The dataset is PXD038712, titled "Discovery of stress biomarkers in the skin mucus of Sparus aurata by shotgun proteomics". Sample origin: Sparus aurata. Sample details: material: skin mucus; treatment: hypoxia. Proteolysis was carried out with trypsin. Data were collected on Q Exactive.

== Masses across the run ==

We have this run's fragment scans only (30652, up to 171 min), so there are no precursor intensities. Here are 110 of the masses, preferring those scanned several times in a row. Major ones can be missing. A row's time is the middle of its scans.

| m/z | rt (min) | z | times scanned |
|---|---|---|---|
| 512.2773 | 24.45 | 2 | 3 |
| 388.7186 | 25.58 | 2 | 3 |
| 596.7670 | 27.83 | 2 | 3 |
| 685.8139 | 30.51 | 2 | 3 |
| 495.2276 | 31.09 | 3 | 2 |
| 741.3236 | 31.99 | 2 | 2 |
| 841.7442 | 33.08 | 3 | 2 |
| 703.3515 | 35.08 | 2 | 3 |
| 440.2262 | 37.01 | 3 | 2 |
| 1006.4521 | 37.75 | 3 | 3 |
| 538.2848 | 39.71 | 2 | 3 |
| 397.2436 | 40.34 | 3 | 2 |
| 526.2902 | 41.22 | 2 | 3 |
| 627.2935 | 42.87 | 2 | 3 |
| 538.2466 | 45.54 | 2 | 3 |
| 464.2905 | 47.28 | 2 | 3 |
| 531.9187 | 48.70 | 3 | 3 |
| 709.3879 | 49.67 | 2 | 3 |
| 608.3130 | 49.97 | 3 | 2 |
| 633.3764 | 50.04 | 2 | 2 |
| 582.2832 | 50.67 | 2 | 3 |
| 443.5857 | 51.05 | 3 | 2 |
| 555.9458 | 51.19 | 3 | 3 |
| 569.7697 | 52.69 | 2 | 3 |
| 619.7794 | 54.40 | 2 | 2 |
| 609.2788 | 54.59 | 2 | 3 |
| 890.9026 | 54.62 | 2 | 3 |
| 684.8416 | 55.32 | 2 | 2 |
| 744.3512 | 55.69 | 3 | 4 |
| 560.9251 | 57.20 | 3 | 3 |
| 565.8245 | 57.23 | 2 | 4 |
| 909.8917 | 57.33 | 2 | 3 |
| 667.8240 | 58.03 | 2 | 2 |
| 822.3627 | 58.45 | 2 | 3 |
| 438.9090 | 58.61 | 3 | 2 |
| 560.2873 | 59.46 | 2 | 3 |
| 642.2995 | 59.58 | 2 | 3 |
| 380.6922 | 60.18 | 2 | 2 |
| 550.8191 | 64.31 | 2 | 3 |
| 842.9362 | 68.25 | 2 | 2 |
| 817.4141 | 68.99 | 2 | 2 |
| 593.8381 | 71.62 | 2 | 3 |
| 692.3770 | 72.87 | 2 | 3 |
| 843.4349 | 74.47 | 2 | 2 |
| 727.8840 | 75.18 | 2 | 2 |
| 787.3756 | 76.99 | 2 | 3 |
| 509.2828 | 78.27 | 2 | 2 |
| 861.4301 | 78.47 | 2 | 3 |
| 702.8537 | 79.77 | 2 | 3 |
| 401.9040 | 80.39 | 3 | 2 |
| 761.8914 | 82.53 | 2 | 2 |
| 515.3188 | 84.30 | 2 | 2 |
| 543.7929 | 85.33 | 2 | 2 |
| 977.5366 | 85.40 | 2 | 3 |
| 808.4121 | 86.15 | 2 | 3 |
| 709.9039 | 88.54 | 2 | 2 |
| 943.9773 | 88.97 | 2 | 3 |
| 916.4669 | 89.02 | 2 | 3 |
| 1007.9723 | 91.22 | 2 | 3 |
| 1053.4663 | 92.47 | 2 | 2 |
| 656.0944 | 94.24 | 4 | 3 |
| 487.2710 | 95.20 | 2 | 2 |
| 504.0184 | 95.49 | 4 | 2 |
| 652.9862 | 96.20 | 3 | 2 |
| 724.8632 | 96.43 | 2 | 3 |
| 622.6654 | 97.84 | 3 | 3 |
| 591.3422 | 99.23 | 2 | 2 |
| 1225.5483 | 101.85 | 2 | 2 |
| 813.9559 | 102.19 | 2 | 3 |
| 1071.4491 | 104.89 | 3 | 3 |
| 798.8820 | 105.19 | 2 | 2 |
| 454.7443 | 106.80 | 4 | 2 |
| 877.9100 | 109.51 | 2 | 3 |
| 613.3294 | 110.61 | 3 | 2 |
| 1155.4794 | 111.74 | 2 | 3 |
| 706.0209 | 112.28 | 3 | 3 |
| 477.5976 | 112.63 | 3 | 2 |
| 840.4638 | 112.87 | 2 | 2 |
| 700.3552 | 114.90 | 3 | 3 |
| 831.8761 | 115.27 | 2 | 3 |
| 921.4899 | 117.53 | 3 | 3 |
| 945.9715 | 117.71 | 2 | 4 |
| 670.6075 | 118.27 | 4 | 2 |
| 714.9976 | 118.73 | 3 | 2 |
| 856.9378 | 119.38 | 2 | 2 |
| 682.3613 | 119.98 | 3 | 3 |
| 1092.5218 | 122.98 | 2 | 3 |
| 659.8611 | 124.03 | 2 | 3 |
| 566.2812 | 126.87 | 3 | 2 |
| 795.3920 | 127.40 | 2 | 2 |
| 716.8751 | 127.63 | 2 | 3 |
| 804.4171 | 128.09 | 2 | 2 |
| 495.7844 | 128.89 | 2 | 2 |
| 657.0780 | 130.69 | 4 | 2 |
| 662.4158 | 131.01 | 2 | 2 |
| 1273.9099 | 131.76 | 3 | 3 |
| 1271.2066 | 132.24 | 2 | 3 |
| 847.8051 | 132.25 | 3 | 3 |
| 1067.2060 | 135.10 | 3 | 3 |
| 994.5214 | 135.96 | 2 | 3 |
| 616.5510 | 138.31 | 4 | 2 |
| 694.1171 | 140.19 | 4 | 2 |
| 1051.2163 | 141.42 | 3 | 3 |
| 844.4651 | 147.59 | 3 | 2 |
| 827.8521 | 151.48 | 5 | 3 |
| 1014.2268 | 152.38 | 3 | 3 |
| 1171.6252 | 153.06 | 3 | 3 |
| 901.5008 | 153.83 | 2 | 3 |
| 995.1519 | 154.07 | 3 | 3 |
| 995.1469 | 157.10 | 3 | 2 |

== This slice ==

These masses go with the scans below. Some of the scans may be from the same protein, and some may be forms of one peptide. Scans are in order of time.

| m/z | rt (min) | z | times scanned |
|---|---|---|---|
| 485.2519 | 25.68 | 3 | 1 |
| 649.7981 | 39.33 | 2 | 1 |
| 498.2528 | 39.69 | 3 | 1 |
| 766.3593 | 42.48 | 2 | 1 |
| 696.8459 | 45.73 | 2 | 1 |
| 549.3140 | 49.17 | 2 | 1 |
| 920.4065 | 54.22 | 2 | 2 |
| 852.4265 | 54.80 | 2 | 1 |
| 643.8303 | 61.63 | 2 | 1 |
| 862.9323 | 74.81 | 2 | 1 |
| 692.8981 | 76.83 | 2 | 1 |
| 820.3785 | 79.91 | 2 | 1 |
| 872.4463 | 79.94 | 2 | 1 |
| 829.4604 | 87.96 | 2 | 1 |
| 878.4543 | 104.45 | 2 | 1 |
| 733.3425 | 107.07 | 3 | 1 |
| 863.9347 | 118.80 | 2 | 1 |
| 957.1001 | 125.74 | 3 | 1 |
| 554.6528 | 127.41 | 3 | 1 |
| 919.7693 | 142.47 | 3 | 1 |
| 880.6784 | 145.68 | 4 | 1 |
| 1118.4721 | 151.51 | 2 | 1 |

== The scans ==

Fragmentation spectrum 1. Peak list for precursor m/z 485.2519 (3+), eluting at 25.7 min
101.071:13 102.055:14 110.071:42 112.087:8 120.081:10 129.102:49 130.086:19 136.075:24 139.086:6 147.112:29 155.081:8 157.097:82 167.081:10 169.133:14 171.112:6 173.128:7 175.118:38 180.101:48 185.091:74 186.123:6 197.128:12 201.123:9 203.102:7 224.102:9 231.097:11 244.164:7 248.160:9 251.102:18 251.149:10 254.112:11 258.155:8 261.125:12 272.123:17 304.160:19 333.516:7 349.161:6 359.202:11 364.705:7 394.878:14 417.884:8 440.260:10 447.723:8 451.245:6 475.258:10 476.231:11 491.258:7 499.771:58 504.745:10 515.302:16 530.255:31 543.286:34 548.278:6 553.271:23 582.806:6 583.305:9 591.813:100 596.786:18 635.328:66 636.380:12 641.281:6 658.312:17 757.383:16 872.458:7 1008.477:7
Peak labels: 175.118 (y1), 359.202 (y3), 515.302 (y4), 258.155 (y4^2+), 451.245 (y8^2+), 499.771 (y9^2+), 543.286 (y10^2+), 591.813 (y11^2+), 394.878 (y11^3+), 635.328 (y12^2+), 185.091 (b2), 272.123 (b3), 548.278 (b11^2+), 491.258 (y9-NH3^2+), 582.806 (y11-H2O^2+), 583.305 (y11-NH3^2+), 167.081 (b2-H2O), 254.112 (b3-H2O), 157.097 (a2), 171.112 (internal GL), 112.087 (immonium R-NH3)
Sequence: SPSPSPTGLDRPSR
Assignment confidence: near certain

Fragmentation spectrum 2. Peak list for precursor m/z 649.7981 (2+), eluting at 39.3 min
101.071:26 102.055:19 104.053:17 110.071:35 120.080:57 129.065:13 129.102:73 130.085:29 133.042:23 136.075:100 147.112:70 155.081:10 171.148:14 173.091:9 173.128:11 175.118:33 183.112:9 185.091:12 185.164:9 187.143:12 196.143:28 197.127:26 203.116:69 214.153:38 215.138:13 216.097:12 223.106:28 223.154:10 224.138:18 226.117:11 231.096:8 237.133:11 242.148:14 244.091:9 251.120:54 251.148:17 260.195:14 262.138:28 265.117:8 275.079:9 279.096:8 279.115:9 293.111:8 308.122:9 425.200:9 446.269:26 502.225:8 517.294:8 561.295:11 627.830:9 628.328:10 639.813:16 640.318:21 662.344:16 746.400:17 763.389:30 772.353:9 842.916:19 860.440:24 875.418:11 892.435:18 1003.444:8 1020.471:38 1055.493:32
Peak labels: 147.112 (y1), 260.195 (y2), 517.294 (y4), 746.400 (y6), 860.440 (y7), 1020.471 (y8), 279.115 (b2), 129.102 (y1-H2O), 130.085 (y1-NH3), 628.328 (y5-NH3), 1003.444 (y8-NH3), 502.225 (y8-NH3^2+), 251.120 (a2), 101.071 (immonium Q), 102.055 (immonium E), 104.053 (immonium M), 120.080 (immonium F), 133.042 (immonium C(cam))
Sequence: FMC(cam)NTQQELK
Assignment confidence: near certain

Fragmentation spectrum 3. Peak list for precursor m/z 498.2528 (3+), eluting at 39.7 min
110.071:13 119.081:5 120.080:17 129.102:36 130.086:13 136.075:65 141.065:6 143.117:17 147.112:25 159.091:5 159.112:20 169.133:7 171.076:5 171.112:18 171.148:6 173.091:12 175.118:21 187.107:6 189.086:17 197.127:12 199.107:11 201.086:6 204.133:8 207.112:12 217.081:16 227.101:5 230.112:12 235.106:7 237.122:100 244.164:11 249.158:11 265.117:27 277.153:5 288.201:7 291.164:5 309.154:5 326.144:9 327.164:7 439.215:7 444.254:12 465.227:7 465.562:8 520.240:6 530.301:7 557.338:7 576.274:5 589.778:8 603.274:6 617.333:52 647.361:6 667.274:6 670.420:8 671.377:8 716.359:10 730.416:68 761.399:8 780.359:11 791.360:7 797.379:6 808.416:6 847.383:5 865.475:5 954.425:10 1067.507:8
Peak labels: 147.112 (y1), 439.215 (y3), 576.274 (y4), 791.360 (y6), 954.425 (y7), 1067.507 (y8), 465.227 (y11^3+), 197.127 (b2), 129.102 (y1-H2O), 130.086 (y1-NH3), 589.778 (y9-NH3^2+), 169.133 (a2), 110.071 (immonium H), 136.075 (immonium Y), 465.562 (y11^3+ isotope)
Sequence: VPTQLYNTHYEK
Assignment confidence: near certain

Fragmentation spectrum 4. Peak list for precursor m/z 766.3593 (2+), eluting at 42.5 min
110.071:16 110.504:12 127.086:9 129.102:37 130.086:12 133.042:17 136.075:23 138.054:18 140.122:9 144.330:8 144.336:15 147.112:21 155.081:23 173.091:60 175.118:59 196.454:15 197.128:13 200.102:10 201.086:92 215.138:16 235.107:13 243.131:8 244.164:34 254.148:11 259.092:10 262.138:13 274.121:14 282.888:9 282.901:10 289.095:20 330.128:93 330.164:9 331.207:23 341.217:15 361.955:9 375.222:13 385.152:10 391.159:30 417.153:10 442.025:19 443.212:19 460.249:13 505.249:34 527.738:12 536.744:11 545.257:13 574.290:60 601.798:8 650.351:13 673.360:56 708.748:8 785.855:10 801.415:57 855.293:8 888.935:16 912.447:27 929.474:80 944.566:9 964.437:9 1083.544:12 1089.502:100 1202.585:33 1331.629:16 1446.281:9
Peak labels: 175.118 (y1), 331.207 (y3), 460.249 (y4), 574.290 (y5), 673.360 (y6), 801.415 (y7), 929.474 (y8), 1089.502 (y9), 545.257 (y9^2+), 1202.585 (y10), 601.798 (y10^2+), 1331.629 (y11), 201.086 (b2), 330.128 (b3), 443.212 (b4), 912.447 (y8-NH3), 536.744 (y9-NH3^2+), 173.091 (a2), 215.138 (internal EL-CO), 243.131 (internal EL), 259.092 (internal EE), 274.121 (internal LC(cam)), 289.095 (internal C(cam)Q), 417.153 (internal C(cam)QQ), 133.042 (immonium C(cam))
Sequence: AEELC(cam)QQVNEGVR
Assignment confidence: near certain

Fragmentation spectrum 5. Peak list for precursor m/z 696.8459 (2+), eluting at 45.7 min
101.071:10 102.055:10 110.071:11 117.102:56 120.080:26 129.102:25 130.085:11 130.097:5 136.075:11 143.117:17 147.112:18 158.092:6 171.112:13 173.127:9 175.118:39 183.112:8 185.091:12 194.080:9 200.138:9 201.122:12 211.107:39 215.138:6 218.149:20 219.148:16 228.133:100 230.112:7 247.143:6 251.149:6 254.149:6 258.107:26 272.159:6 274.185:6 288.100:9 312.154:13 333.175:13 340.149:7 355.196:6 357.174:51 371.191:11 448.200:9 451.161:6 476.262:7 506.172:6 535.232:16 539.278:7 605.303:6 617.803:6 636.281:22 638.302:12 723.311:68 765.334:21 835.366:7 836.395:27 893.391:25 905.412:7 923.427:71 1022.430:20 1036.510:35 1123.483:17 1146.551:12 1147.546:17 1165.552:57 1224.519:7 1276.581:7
Peak labels: 147.112 (y1), 218.149 (y2), 333.175 (y3), 448.200 (y4), 535.232 (y5), 636.281 (y6), 723.311 (y7), 836.395 (y8), 923.427 (y9), 1036.510 (y10), 1165.552 (y11), 228.133 (b2), 357.174 (b3), 129.102 (y1-H2O), 130.085 (y1-NH3), 201.122 (y2-NH3), 905.412 (y9-H2O), 1147.546 (y11-H2O), 1276.581 (y12-NH3), 638.302 (y12-H2O^2+), 211.107 (b2-NH3), 340.149 (b3-NH3), 539.278 (b5-H2O), 200.138 (a2), 230.112 (internal QE-CO), 258.107 (internal QE), 371.191 (internal QEL), 101.071 (immonium Q), 102.055 (immonium E)
Sequence: VQELSISTSDDAK
Assignment confidence: near certain
Likely co-fragmented peptide: GLTTEQC(cam)EAMVR (2+), giving 171.112 (b2), 175.118 (y1), 272.159 (b3), 274.185 (y2), 476.262 (y4), 605.303 (y5), 765.334 (y6), 893.391 (y7), 1022.430 (y8), 1123.483 (y9)

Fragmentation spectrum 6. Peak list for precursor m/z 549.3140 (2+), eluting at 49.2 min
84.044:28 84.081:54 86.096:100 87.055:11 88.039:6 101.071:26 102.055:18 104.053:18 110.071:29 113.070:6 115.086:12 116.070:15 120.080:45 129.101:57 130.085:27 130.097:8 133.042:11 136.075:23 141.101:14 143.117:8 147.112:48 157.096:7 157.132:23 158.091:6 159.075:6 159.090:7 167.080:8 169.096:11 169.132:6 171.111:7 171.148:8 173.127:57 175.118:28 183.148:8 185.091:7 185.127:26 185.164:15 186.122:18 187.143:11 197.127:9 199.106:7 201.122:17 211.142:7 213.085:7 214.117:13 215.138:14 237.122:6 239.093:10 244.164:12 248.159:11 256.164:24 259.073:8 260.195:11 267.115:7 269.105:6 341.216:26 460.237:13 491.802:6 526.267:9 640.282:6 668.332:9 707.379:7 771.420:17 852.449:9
Peak labels: 147.112 (y1), 248.159 (y2), 460.237 (y4), 771.420 (y7), 185.127 (b2), 256.164 (b3), 129.101 (y1-H2O), 130.085 (y1-NH3), 157.132 (a2), 84.081 (immonium K-NH3), 86.096 (immonium L/I), 88.039 (immonium D)
Sequence: ALAAPLTPDTK
Assignment confidence: near certain

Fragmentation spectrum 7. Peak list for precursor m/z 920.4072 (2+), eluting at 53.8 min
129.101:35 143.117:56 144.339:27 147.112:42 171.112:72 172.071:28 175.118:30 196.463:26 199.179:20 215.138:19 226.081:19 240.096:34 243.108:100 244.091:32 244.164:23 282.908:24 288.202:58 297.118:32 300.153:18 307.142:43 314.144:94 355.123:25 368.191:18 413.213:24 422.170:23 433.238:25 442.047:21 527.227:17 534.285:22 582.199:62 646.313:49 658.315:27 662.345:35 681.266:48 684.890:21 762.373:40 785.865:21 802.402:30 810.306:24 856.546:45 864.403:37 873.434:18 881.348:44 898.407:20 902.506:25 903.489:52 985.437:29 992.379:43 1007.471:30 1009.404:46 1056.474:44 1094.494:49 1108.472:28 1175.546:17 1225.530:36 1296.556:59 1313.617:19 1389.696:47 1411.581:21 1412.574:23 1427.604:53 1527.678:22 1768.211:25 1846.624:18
Peak labels: 147.112 (y1), 433.238 (y4), 534.285 (y5), 662.345 (y7), 864.403 (y9), 1094.494 (y11), 1225.530 (y12), 1296.556 (y13), 1427.604 (y14), 172.071 (b2), 243.108 (b3), 314.144 (b4), 413.213 (b5), 129.101 (y1-H2O), 226.081 (b3-NH3), 297.118 (b4-NH3), 527.227 (b6-NH3), 244.091 (internal DGA)
Sequence: NGAAVMAMTESDGATASQK
Assignment confidence: very likely
Likely co-fragmented peptide: GLEQDSTVQAEVC(cam)DC(cam)K (2+), giving 171.112 (b2), 300.153 (b3), 307.142 (y2), 422.170 (y3), 582.199 (y4), 681.266 (y5), 810.306 (y6), 881.348 (y7), 1009.404 (y8), 1108.472 (y9), 1411.581 (y12)

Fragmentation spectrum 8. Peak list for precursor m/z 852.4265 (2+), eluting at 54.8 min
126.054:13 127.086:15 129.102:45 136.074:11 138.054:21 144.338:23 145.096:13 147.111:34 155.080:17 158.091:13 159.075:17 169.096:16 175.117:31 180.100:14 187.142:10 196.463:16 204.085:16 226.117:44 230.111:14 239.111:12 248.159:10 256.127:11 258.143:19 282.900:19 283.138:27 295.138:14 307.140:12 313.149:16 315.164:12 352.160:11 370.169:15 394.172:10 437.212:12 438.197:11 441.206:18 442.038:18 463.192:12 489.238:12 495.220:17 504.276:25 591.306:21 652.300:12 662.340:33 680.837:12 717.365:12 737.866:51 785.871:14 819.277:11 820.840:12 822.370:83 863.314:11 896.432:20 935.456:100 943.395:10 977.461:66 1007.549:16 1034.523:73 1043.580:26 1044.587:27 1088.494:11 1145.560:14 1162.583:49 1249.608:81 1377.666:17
Peak labels: 175.117 (y1), 504.276 (y4), 591.306 (y5), 662.340 (y6), 822.370 (y7), 935.456 (y8), 1034.523 (y9), 1162.583 (y10), 1249.608 (y11), 1377.666 (y12), 737.866 (y13^2+), 230.111 (b3), 158.091 (y1-NH3), 1145.560 (y10-NH3), 155.080 (b2-H2O), 437.212 (b5-H2O), 438.197 (b5-NH3), 652.300 (b7-H2O), 145.096 (a2), 159.075 (internal AS), 226.117 (internal PQ), 283.138 (internal GPQ), 295.138 (internal PQS-H2O), 313.149 (internal PQS), 315.164 (internal SQV), 370.169 (internal GPQS), 441.206 (internal PQSQ)
Sequence: TAGPQSQVLC(cam)ASTVER
Assignment confidence: near certain

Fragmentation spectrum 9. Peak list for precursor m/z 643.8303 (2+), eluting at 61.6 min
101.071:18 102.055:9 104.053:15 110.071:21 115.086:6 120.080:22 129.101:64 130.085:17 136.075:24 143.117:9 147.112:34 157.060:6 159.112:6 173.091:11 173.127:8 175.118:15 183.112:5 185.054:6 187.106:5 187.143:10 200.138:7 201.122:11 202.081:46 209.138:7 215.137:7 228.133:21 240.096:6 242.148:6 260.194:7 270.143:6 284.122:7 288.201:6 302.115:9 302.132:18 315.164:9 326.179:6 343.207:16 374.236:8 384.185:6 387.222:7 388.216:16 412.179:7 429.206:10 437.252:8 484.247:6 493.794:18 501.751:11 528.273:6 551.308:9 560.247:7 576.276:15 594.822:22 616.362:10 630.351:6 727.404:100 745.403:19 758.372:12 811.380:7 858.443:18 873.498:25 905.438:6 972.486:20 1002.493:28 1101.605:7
Peak labels: 175.118 (y1), 343.207 (y3), 630.351 (y6), 727.404 (y7), 858.443 (y8), 972.486 (y9), 202.081 (b2), 315.164 (b3), 429.206 (b4), 560.247 (b5), 326.179 (y3-NH3), 185.054 (b2-NH3), 412.179 (b4-NH3), 104.053 (immonium M)
Sequence: SNLNMPSSLPAR
Assignment confidence: near certain

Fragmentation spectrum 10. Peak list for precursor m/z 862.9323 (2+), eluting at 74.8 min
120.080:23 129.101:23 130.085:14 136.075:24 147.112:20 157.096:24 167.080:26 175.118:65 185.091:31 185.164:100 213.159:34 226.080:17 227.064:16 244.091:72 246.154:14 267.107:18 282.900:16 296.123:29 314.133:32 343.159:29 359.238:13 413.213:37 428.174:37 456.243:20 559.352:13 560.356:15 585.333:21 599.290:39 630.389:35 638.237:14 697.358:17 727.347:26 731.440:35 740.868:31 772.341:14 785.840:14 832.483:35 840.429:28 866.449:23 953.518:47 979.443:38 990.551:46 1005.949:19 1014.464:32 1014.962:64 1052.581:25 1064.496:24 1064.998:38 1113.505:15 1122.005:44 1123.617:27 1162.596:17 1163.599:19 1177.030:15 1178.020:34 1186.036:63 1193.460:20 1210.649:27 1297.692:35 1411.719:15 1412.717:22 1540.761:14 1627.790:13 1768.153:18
Peak labels: none
Sequence: no confident match

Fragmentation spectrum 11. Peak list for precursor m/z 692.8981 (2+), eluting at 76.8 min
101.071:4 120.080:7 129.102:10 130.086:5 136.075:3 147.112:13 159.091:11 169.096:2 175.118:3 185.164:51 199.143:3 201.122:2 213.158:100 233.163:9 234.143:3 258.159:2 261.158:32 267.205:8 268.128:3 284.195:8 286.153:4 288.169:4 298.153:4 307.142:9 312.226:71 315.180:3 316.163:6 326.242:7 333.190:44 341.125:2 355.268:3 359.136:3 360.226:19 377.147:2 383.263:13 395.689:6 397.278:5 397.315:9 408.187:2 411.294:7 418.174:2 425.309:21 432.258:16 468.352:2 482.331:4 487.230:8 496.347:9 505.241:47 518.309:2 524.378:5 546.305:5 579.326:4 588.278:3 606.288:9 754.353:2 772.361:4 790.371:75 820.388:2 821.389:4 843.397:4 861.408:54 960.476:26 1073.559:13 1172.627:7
Peak labels: 147.112 (y1), 307.142 (y2), 408.187 (y3), 505.241 (y4), 606.288 (y5), 790.371 (y7), 395.689 (y7^2+), 861.408 (y8), 960.476 (y9), 1073.559 (y10), 1172.627 (y11), 213.158 (b2), 312.226 (b3), 425.309 (b4), 524.378 (b5), 129.102 (y1-H2O), 130.086 (y1-NH3), 487.230 (y4-H2O), 588.278 (y5-H2O), 772.361 (y7-H2O), 843.397 (y8-H2O), 185.164 (a2), 397.315 (a4), 169.096 (internal AP), 199.143 (internal VV), 284.195 (internal LVA), 341.125 (internal PTC(cam)-H2O), 359.136 (internal PTC(cam)), 383.263 (internal VLVA), 411.294 (internal VVLV)
Sequence: LVVLVAPSTPTC(cam)K
Assignment confidence: near certain

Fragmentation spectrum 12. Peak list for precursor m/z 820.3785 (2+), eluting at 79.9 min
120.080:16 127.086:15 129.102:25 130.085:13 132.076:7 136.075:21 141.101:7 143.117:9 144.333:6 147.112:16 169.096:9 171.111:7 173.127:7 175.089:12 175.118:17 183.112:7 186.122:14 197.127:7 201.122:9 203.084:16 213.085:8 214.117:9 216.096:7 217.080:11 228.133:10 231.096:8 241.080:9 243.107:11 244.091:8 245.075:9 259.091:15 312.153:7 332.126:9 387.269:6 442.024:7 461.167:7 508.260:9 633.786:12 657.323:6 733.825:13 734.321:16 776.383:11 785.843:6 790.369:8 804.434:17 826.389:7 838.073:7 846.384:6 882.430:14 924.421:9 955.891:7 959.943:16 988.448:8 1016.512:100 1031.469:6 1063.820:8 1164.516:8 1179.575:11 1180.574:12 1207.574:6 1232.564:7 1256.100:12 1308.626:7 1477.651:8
Peak labels: 175.118 (y1), 387.269 (y3), 804.434 (y7), 1016.512 (y9), 1179.575 (y10), 1308.626 (y11), 203.084 (b2), 332.126 (b3), 461.167 (b4), 175.089 (a2), 136.075 (immonium Y), 1180.574 (y10 isotope)
Sequence: AMEEYPDSC(cam)AVLVR
Assignment confidence: near certain

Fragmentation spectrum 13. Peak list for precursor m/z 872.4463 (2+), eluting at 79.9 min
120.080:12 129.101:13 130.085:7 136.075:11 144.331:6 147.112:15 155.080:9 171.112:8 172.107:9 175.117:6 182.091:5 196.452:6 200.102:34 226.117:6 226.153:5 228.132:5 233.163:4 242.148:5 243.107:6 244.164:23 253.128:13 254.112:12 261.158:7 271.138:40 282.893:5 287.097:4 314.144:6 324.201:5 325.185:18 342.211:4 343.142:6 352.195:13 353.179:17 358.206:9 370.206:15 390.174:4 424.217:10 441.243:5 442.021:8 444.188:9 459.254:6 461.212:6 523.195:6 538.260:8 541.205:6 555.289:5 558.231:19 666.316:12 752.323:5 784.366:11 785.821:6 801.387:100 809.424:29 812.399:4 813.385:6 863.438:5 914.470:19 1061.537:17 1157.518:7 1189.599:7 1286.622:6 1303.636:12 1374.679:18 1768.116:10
Peak labels: 147.112 (y1), 244.164 (y2), 358.206 (y3), 459.254 (y4), 801.387 (y7), 914.470 (y8), 1061.537 (y9), 1189.599 (y10), 1303.636 (y11), 1374.679 (y12), 200.102 (b2), 271.138 (b3), 370.206 (b4), 441.243 (b5), 555.289 (b6), 129.101 (y1-H2O), 130.085 (y1-NH3), 226.153 (y2-H2O), 784.366 (y7-NH3), 1286.622 (y11-NH3), 182.091 (b2-H2O), 253.128 (b3-H2O), 254.112 (b3-NH3), 352.195 (b4-H2O), 353.179 (b4-NH3), 424.217 (b5-NH3), 538.260 (b6-NH3), 666.316 (b7-NH3), 812.399 (b8-H2O), 813.385 (b8-NH3), 172.107 (a2), 342.211 (a4), 863.438 (precursor-H2O^2+), 171.112 (internal AV), 233.163 (internal FI-CO), 242.148 (internal AAV), 243.107 (internal NQ), 261.158 (internal FI), 314.144 (internal ANQ), 343.142 (internal PMN), 390.174 (internal NQF), 444.188 (internal PMNT), 461.212 (internal ANQF), 558.231 (internal PMNTN), 120.080 (immonium F)
Sequence: QAAVANQFIPMNTNPK
Assignment confidence: near certain

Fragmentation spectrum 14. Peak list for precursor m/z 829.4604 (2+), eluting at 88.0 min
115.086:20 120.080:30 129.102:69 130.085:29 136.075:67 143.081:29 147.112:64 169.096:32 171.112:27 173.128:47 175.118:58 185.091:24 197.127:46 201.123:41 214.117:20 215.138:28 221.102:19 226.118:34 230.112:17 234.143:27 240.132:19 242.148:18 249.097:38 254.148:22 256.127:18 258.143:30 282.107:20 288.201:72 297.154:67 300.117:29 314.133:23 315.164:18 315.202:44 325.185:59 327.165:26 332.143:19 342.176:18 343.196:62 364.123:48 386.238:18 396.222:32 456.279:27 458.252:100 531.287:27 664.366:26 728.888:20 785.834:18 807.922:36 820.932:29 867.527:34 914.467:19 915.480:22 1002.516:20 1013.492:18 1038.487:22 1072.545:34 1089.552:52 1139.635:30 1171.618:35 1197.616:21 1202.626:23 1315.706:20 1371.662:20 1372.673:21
Peak labels: 147.112 (y1), 234.143 (y2), 1002.516 (y9), 1089.552 (y10), 1202.626 (y11), 1315.706 (y12), 215.138 (b2), 343.196 (b3), 456.279 (b4), 129.102 (y1-H2O), 130.085 (y1-NH3), 197.127 (b2-H2O), 325.185 (b3-H2O), 315.202 (a3), 342.176 (internal NQV)
Sequence: LTQLISDQANQVLSK
Assignment confidence: near certain

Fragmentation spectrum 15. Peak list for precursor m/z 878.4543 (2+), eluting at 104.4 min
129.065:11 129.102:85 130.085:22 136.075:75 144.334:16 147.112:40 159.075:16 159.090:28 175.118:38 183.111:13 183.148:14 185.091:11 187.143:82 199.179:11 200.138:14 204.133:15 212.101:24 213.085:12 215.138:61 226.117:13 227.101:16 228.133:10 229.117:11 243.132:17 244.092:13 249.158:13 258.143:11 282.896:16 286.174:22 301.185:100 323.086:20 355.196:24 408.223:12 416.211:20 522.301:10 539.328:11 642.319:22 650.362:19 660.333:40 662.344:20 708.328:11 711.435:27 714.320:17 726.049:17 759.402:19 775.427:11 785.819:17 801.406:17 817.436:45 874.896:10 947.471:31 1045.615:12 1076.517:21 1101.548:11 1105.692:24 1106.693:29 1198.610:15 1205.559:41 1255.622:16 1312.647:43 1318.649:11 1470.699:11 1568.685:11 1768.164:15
Peak labels: 147.112 (y1), 204.133 (y2), 301.185 (y3), 416.211 (y4), 660.333 (y6), 759.402 (y7), 1101.548 (y10), 1198.610 (y11), 1255.622 (y12), 1312.647 (y13), 215.138 (b2), 286.174 (b3), 129.102 (y1-H2O), 130.085 (y1-NH3), 642.319 (y6-H2O), 355.196 (b4-H2O), 187.143 (a2), 212.101 (internal GGP)
Sequence: TLASAGGPDNLVMLDPGK
Assignment confidence: near certain

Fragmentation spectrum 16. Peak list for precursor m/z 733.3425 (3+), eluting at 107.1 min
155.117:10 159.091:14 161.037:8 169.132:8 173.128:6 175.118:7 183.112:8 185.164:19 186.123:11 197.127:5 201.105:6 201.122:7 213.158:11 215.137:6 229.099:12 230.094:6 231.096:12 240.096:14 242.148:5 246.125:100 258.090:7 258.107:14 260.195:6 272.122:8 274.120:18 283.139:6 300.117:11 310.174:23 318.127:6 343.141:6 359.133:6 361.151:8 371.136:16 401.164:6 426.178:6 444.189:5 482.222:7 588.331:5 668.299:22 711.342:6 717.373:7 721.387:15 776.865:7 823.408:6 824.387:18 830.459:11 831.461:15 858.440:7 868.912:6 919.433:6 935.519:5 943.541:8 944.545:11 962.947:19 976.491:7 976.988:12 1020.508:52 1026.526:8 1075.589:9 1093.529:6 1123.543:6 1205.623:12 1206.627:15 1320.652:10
Peak labels: 310.174 (y2), 482.222 (y4), 668.299 (y5), 824.387 (y7), 1020.508 (y9), 1205.623 (y11), 1320.652 (y12), 868.912 (y15^2+), 919.433 (y16^2+), 962.947 (y17^2+), 274.120 (b2), 361.151 (b3), 343.141 (b3-H2O), 444.189 (b4-H2O), 246.125 (a2), 169.132 (internal PV-CO), 173.128 (internal LS-CO), 183.112 (internal LS-H2O), 186.123 (internal GK), 197.127 (internal PV), 201.122 (internal LS), 231.096 (internal TE), 359.133 (internal WDG), 159.091 (immonium W), 1206.627 (y11 isotope)
Sequence: C(cam)LSTTEWDGKPVGVWGDYK
Assignment confidence: near certain

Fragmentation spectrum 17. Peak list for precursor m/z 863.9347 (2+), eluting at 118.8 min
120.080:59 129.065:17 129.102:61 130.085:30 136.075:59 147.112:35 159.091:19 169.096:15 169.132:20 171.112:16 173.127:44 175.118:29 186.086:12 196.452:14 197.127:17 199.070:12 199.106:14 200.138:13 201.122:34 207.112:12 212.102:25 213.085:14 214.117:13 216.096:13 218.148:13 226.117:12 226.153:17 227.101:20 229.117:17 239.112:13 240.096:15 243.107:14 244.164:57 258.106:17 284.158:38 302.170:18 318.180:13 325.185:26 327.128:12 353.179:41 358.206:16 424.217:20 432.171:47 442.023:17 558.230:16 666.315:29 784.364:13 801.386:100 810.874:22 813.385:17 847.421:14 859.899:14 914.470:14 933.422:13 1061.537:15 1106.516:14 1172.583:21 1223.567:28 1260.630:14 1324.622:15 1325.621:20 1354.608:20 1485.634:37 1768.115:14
Compared with scan 13, the neutral mass is about 17.02 Da lighter. The peaks in common include that scan's y1, y2, y3, y7, y8 and y9. Moved by the same mass: scan 13's b4 to 353.179, b5 to 424.217.
Peak labels: 147.112 (y1), 244.164 (y2), 358.206 (y3), 801.386 (y7), 914.470 (y8), 1061.537 (y9), 353.179 (b4), 424.217 (b5), 666.315 (b7), 813.385 (b8), 129.102 (y1-H2O), 130.085 (y1-NH3), 226.153 (y2-H2O), 784.364 (y7-NH3), 226.117 (a3), 325.185 (a4), 558.230 (internal PMNTN), 120.080 (immonium F)
Sequence: (pyro)-QAAVANQFIPMNTNPK
Assignment confidence: near certain

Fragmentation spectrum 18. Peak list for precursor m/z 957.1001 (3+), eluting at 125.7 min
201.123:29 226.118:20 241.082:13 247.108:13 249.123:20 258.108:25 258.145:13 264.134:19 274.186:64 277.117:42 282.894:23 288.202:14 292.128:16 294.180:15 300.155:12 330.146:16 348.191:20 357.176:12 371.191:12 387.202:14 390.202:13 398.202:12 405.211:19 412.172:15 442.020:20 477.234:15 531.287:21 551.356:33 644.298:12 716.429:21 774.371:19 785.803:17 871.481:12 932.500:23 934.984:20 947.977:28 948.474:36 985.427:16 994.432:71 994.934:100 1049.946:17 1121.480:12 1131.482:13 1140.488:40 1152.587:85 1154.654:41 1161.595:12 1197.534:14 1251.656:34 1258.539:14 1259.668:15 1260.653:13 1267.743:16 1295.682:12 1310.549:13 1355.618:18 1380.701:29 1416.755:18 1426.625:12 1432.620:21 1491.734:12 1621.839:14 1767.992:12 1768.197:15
Peak labels: 288.202 (y2), 531.287 (y4), 774.371 (y6), 1121.480 (y9), 1258.539 (y10), 1432.620 (y12), 994.432 (y17^2+), 1140.488 (y19^2+), 201.123 (b2), 348.191 (b3), 477.234 (b4), 985.427 (y17-H2O^2+), 1049.946 (y18-H2O^2+), 1131.482 (y19-H2O^2+), 357.176 (internal NEI), 390.202 (internal IFE), 994.934 (y17^2+ isotope)
Sequence: SIFEIYEPSELESSHMTDQDNEIR
Assignment confidence: very likely

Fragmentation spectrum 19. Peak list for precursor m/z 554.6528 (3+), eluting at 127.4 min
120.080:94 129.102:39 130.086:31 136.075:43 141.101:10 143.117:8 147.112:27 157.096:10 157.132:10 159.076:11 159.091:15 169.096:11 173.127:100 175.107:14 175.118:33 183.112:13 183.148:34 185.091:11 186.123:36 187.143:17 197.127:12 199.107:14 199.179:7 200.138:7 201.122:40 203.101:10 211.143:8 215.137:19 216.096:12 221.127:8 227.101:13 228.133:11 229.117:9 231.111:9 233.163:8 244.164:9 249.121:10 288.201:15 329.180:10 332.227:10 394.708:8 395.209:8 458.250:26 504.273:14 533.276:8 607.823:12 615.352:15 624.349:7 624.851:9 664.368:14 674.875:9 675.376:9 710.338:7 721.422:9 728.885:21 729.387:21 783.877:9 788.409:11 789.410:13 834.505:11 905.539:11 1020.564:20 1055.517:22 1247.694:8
Peak labels: 147.112 (y1), 332.227 (y3), 721.422 (y6), 834.505 (y7), 905.539 (y8), 1020.564 (y9), 1247.694 (y12), 624.349 (y12^2+), 674.875 (y13^2+), 201.122 (b2), 129.102 (y1-H2O), 130.086 (y1-NH3), 183.112 (b2-H2O), 173.127 (a2), 216.096 (internal TGG), 228.133 (internal GGL), 329.180 (internal ITGG), 120.080 (immonium F), 624.851 (y12^2+ isotope), 675.376 (y13^2+ isotope)
Sequence: TVITGGLDALEFIGKK
Assignment confidence: near certain

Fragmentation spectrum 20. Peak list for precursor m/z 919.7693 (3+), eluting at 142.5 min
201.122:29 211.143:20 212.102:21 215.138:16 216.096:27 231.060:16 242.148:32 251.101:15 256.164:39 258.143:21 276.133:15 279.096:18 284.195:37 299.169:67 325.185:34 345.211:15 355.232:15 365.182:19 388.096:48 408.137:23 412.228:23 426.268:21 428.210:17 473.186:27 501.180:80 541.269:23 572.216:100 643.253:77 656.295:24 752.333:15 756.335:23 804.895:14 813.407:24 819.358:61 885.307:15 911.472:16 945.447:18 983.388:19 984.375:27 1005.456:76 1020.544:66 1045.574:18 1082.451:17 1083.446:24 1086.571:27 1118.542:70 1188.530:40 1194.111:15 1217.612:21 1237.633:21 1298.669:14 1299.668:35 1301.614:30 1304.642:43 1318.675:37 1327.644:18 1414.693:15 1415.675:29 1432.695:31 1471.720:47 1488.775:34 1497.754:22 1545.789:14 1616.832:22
Peak labels: 412.228 (y3), 541.269 (y4), 656.295 (y5), 819.358 (y6), 1005.456 (y8), 1118.542 (y9), 1217.612 (y10), 1304.642 (y11), 1432.695 (y12), 1545.789 (y13), 299.169 (b3), 258.143 (y2-NH3), 1414.693 (y12-H2O), 1415.675 (y12-NH3), 408.137 (internal EDY)
Sequence: GLQFAEDYSNSIQSVLSVYDEHQK
Assignment confidence: very likely
Likely co-fragmented peptide: IAAIGLINEALDEGDPTK (2+), giving 256.164 (b3), 345.211 (y3), 426.268 (b5), 945.447 (y9), 1188.530 (y11), 1301.614 (y12), 1471.720 (y14)

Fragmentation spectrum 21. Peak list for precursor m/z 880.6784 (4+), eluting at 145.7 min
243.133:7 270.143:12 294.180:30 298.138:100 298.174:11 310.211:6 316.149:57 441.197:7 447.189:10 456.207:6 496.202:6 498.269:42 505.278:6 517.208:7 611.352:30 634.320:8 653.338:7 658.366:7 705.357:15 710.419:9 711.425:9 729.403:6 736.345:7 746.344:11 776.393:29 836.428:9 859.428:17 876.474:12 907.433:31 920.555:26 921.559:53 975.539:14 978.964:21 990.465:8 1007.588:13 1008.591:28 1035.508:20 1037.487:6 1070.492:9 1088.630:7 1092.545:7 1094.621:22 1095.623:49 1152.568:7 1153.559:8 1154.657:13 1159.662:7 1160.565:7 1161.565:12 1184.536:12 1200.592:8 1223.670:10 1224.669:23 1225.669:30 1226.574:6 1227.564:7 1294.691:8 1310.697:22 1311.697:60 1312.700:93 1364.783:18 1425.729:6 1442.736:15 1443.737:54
Peak labels: 505.278 (y4), 634.320 (y5), 705.357 (y6), 776.393 (y7), 907.433 (y8), 1070.492 (y9), 1184.536 (y10), 736.345 (b7), 1037.487 (b10), 456.207 (b5-H2O)
Sequence: TSGLDYVAVMPPHIADDLPLTENYMAAENMLK
Assignment confidence: very likely

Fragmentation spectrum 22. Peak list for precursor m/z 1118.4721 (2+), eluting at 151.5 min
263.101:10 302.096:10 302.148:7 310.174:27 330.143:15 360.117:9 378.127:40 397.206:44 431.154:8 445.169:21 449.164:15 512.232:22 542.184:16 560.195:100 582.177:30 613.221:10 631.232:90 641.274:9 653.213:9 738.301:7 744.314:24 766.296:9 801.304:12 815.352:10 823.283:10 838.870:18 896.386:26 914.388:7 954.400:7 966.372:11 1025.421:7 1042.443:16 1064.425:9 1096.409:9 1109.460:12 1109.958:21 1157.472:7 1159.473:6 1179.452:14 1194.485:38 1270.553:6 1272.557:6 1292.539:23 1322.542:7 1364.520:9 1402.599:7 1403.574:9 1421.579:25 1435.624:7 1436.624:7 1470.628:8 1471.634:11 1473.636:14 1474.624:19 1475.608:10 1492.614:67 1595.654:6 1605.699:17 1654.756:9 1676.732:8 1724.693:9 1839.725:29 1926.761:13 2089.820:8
Peak labels: none
Sequence: unknown

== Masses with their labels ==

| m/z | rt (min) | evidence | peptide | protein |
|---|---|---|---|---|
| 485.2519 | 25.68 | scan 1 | SPSPSPTGLDRPSR | ppp1r13l |
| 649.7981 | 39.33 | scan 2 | FMC(cam)NTQQELK | GMPPA |
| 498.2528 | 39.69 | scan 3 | VPTQLYNTHYEK | si:ch211-114c17.1 |
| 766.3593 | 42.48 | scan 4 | AEELC(cam)QQVNEGVR | ITSN2 |
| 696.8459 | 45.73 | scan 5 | VQELSISTSDDAK | CDC37 |
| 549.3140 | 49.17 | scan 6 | ALAAPLTPDTK | si:ch211-114c17.1 |
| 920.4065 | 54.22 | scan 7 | NGAAVMAMTESDGATASQK | ppp1r13l |
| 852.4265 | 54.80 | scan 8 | TAGPQSQVLC(cam)ASTVER | ADD1 |
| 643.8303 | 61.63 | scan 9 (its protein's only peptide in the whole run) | SNLNMPSSLPAR | UBASH3B (rests on one peptide) |
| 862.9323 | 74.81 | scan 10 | unassigned | - |
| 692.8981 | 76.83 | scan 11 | LVVLVAPSTPTC(cam)K | Ig-like domain-containing protein (A0A671WV35) |
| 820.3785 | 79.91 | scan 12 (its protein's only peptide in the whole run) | AMEEYPDSC(cam)AVLVR | APIP (rests on one peptide) |
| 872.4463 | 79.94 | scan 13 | QAAVANQFIPMNTNPK | ADD1 |
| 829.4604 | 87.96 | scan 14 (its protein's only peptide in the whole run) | LTQLISDQANQVLSK | KIF21A (rests on one peptide) |
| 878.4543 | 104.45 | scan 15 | TLASAGGPDNLVMLDPGK | ADD1 |
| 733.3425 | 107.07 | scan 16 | C(cam)LSTTEWDGKPVGVWGDYK | BLVRB |
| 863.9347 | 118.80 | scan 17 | (pyro)-QAAVANQFIPMNTNPK | ADD1 |
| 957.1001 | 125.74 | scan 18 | SIFEIYEPSELESSHMTDQDNEIR | SUPT6H |
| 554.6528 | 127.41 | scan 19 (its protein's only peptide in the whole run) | TVITGGLDALEFIGKK | FAM114A2 (rests on one peptide) |
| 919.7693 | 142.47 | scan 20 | GLQFAEDYSNSIQSVLSVYDEHQK | si:ch211-114c17.1 |
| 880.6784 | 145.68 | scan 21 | TSGLDYVAVMPPHIADDLPLTENYMAAENMLK | BLVRB |
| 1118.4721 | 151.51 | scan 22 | unassigned | - |

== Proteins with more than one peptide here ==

- Scans 1 and 7: 2 peptides of Protein phosphatase 1, regulatory subunit 13 like (ppp1r13l, A0A671XLK4). These scans cover residues 175-188 and 686-704 of its 796 residues.
- Scans 3, 6 and 20: 3 peptides of Pre-mRNA-processing factor 39-like (si:ch211-114c17.1, A0A671WGI9). These scans cover residues 253-264, 615-625 and 632-655 of its 750 residues.
- Scans 8, 13, 15 and 17: 3 peptides of Alpha-adducin (ADD1, A0A671VZS0). These scans cover residues 331-348, 481-496 and 515-530 of its 790 residues.
- Scans 16 and 21: 2 peptides of Biliverdin reductase B (BLVRB, A0A671VDX8). These scans cover residues 142-173 and 189-207 of its 207 residues.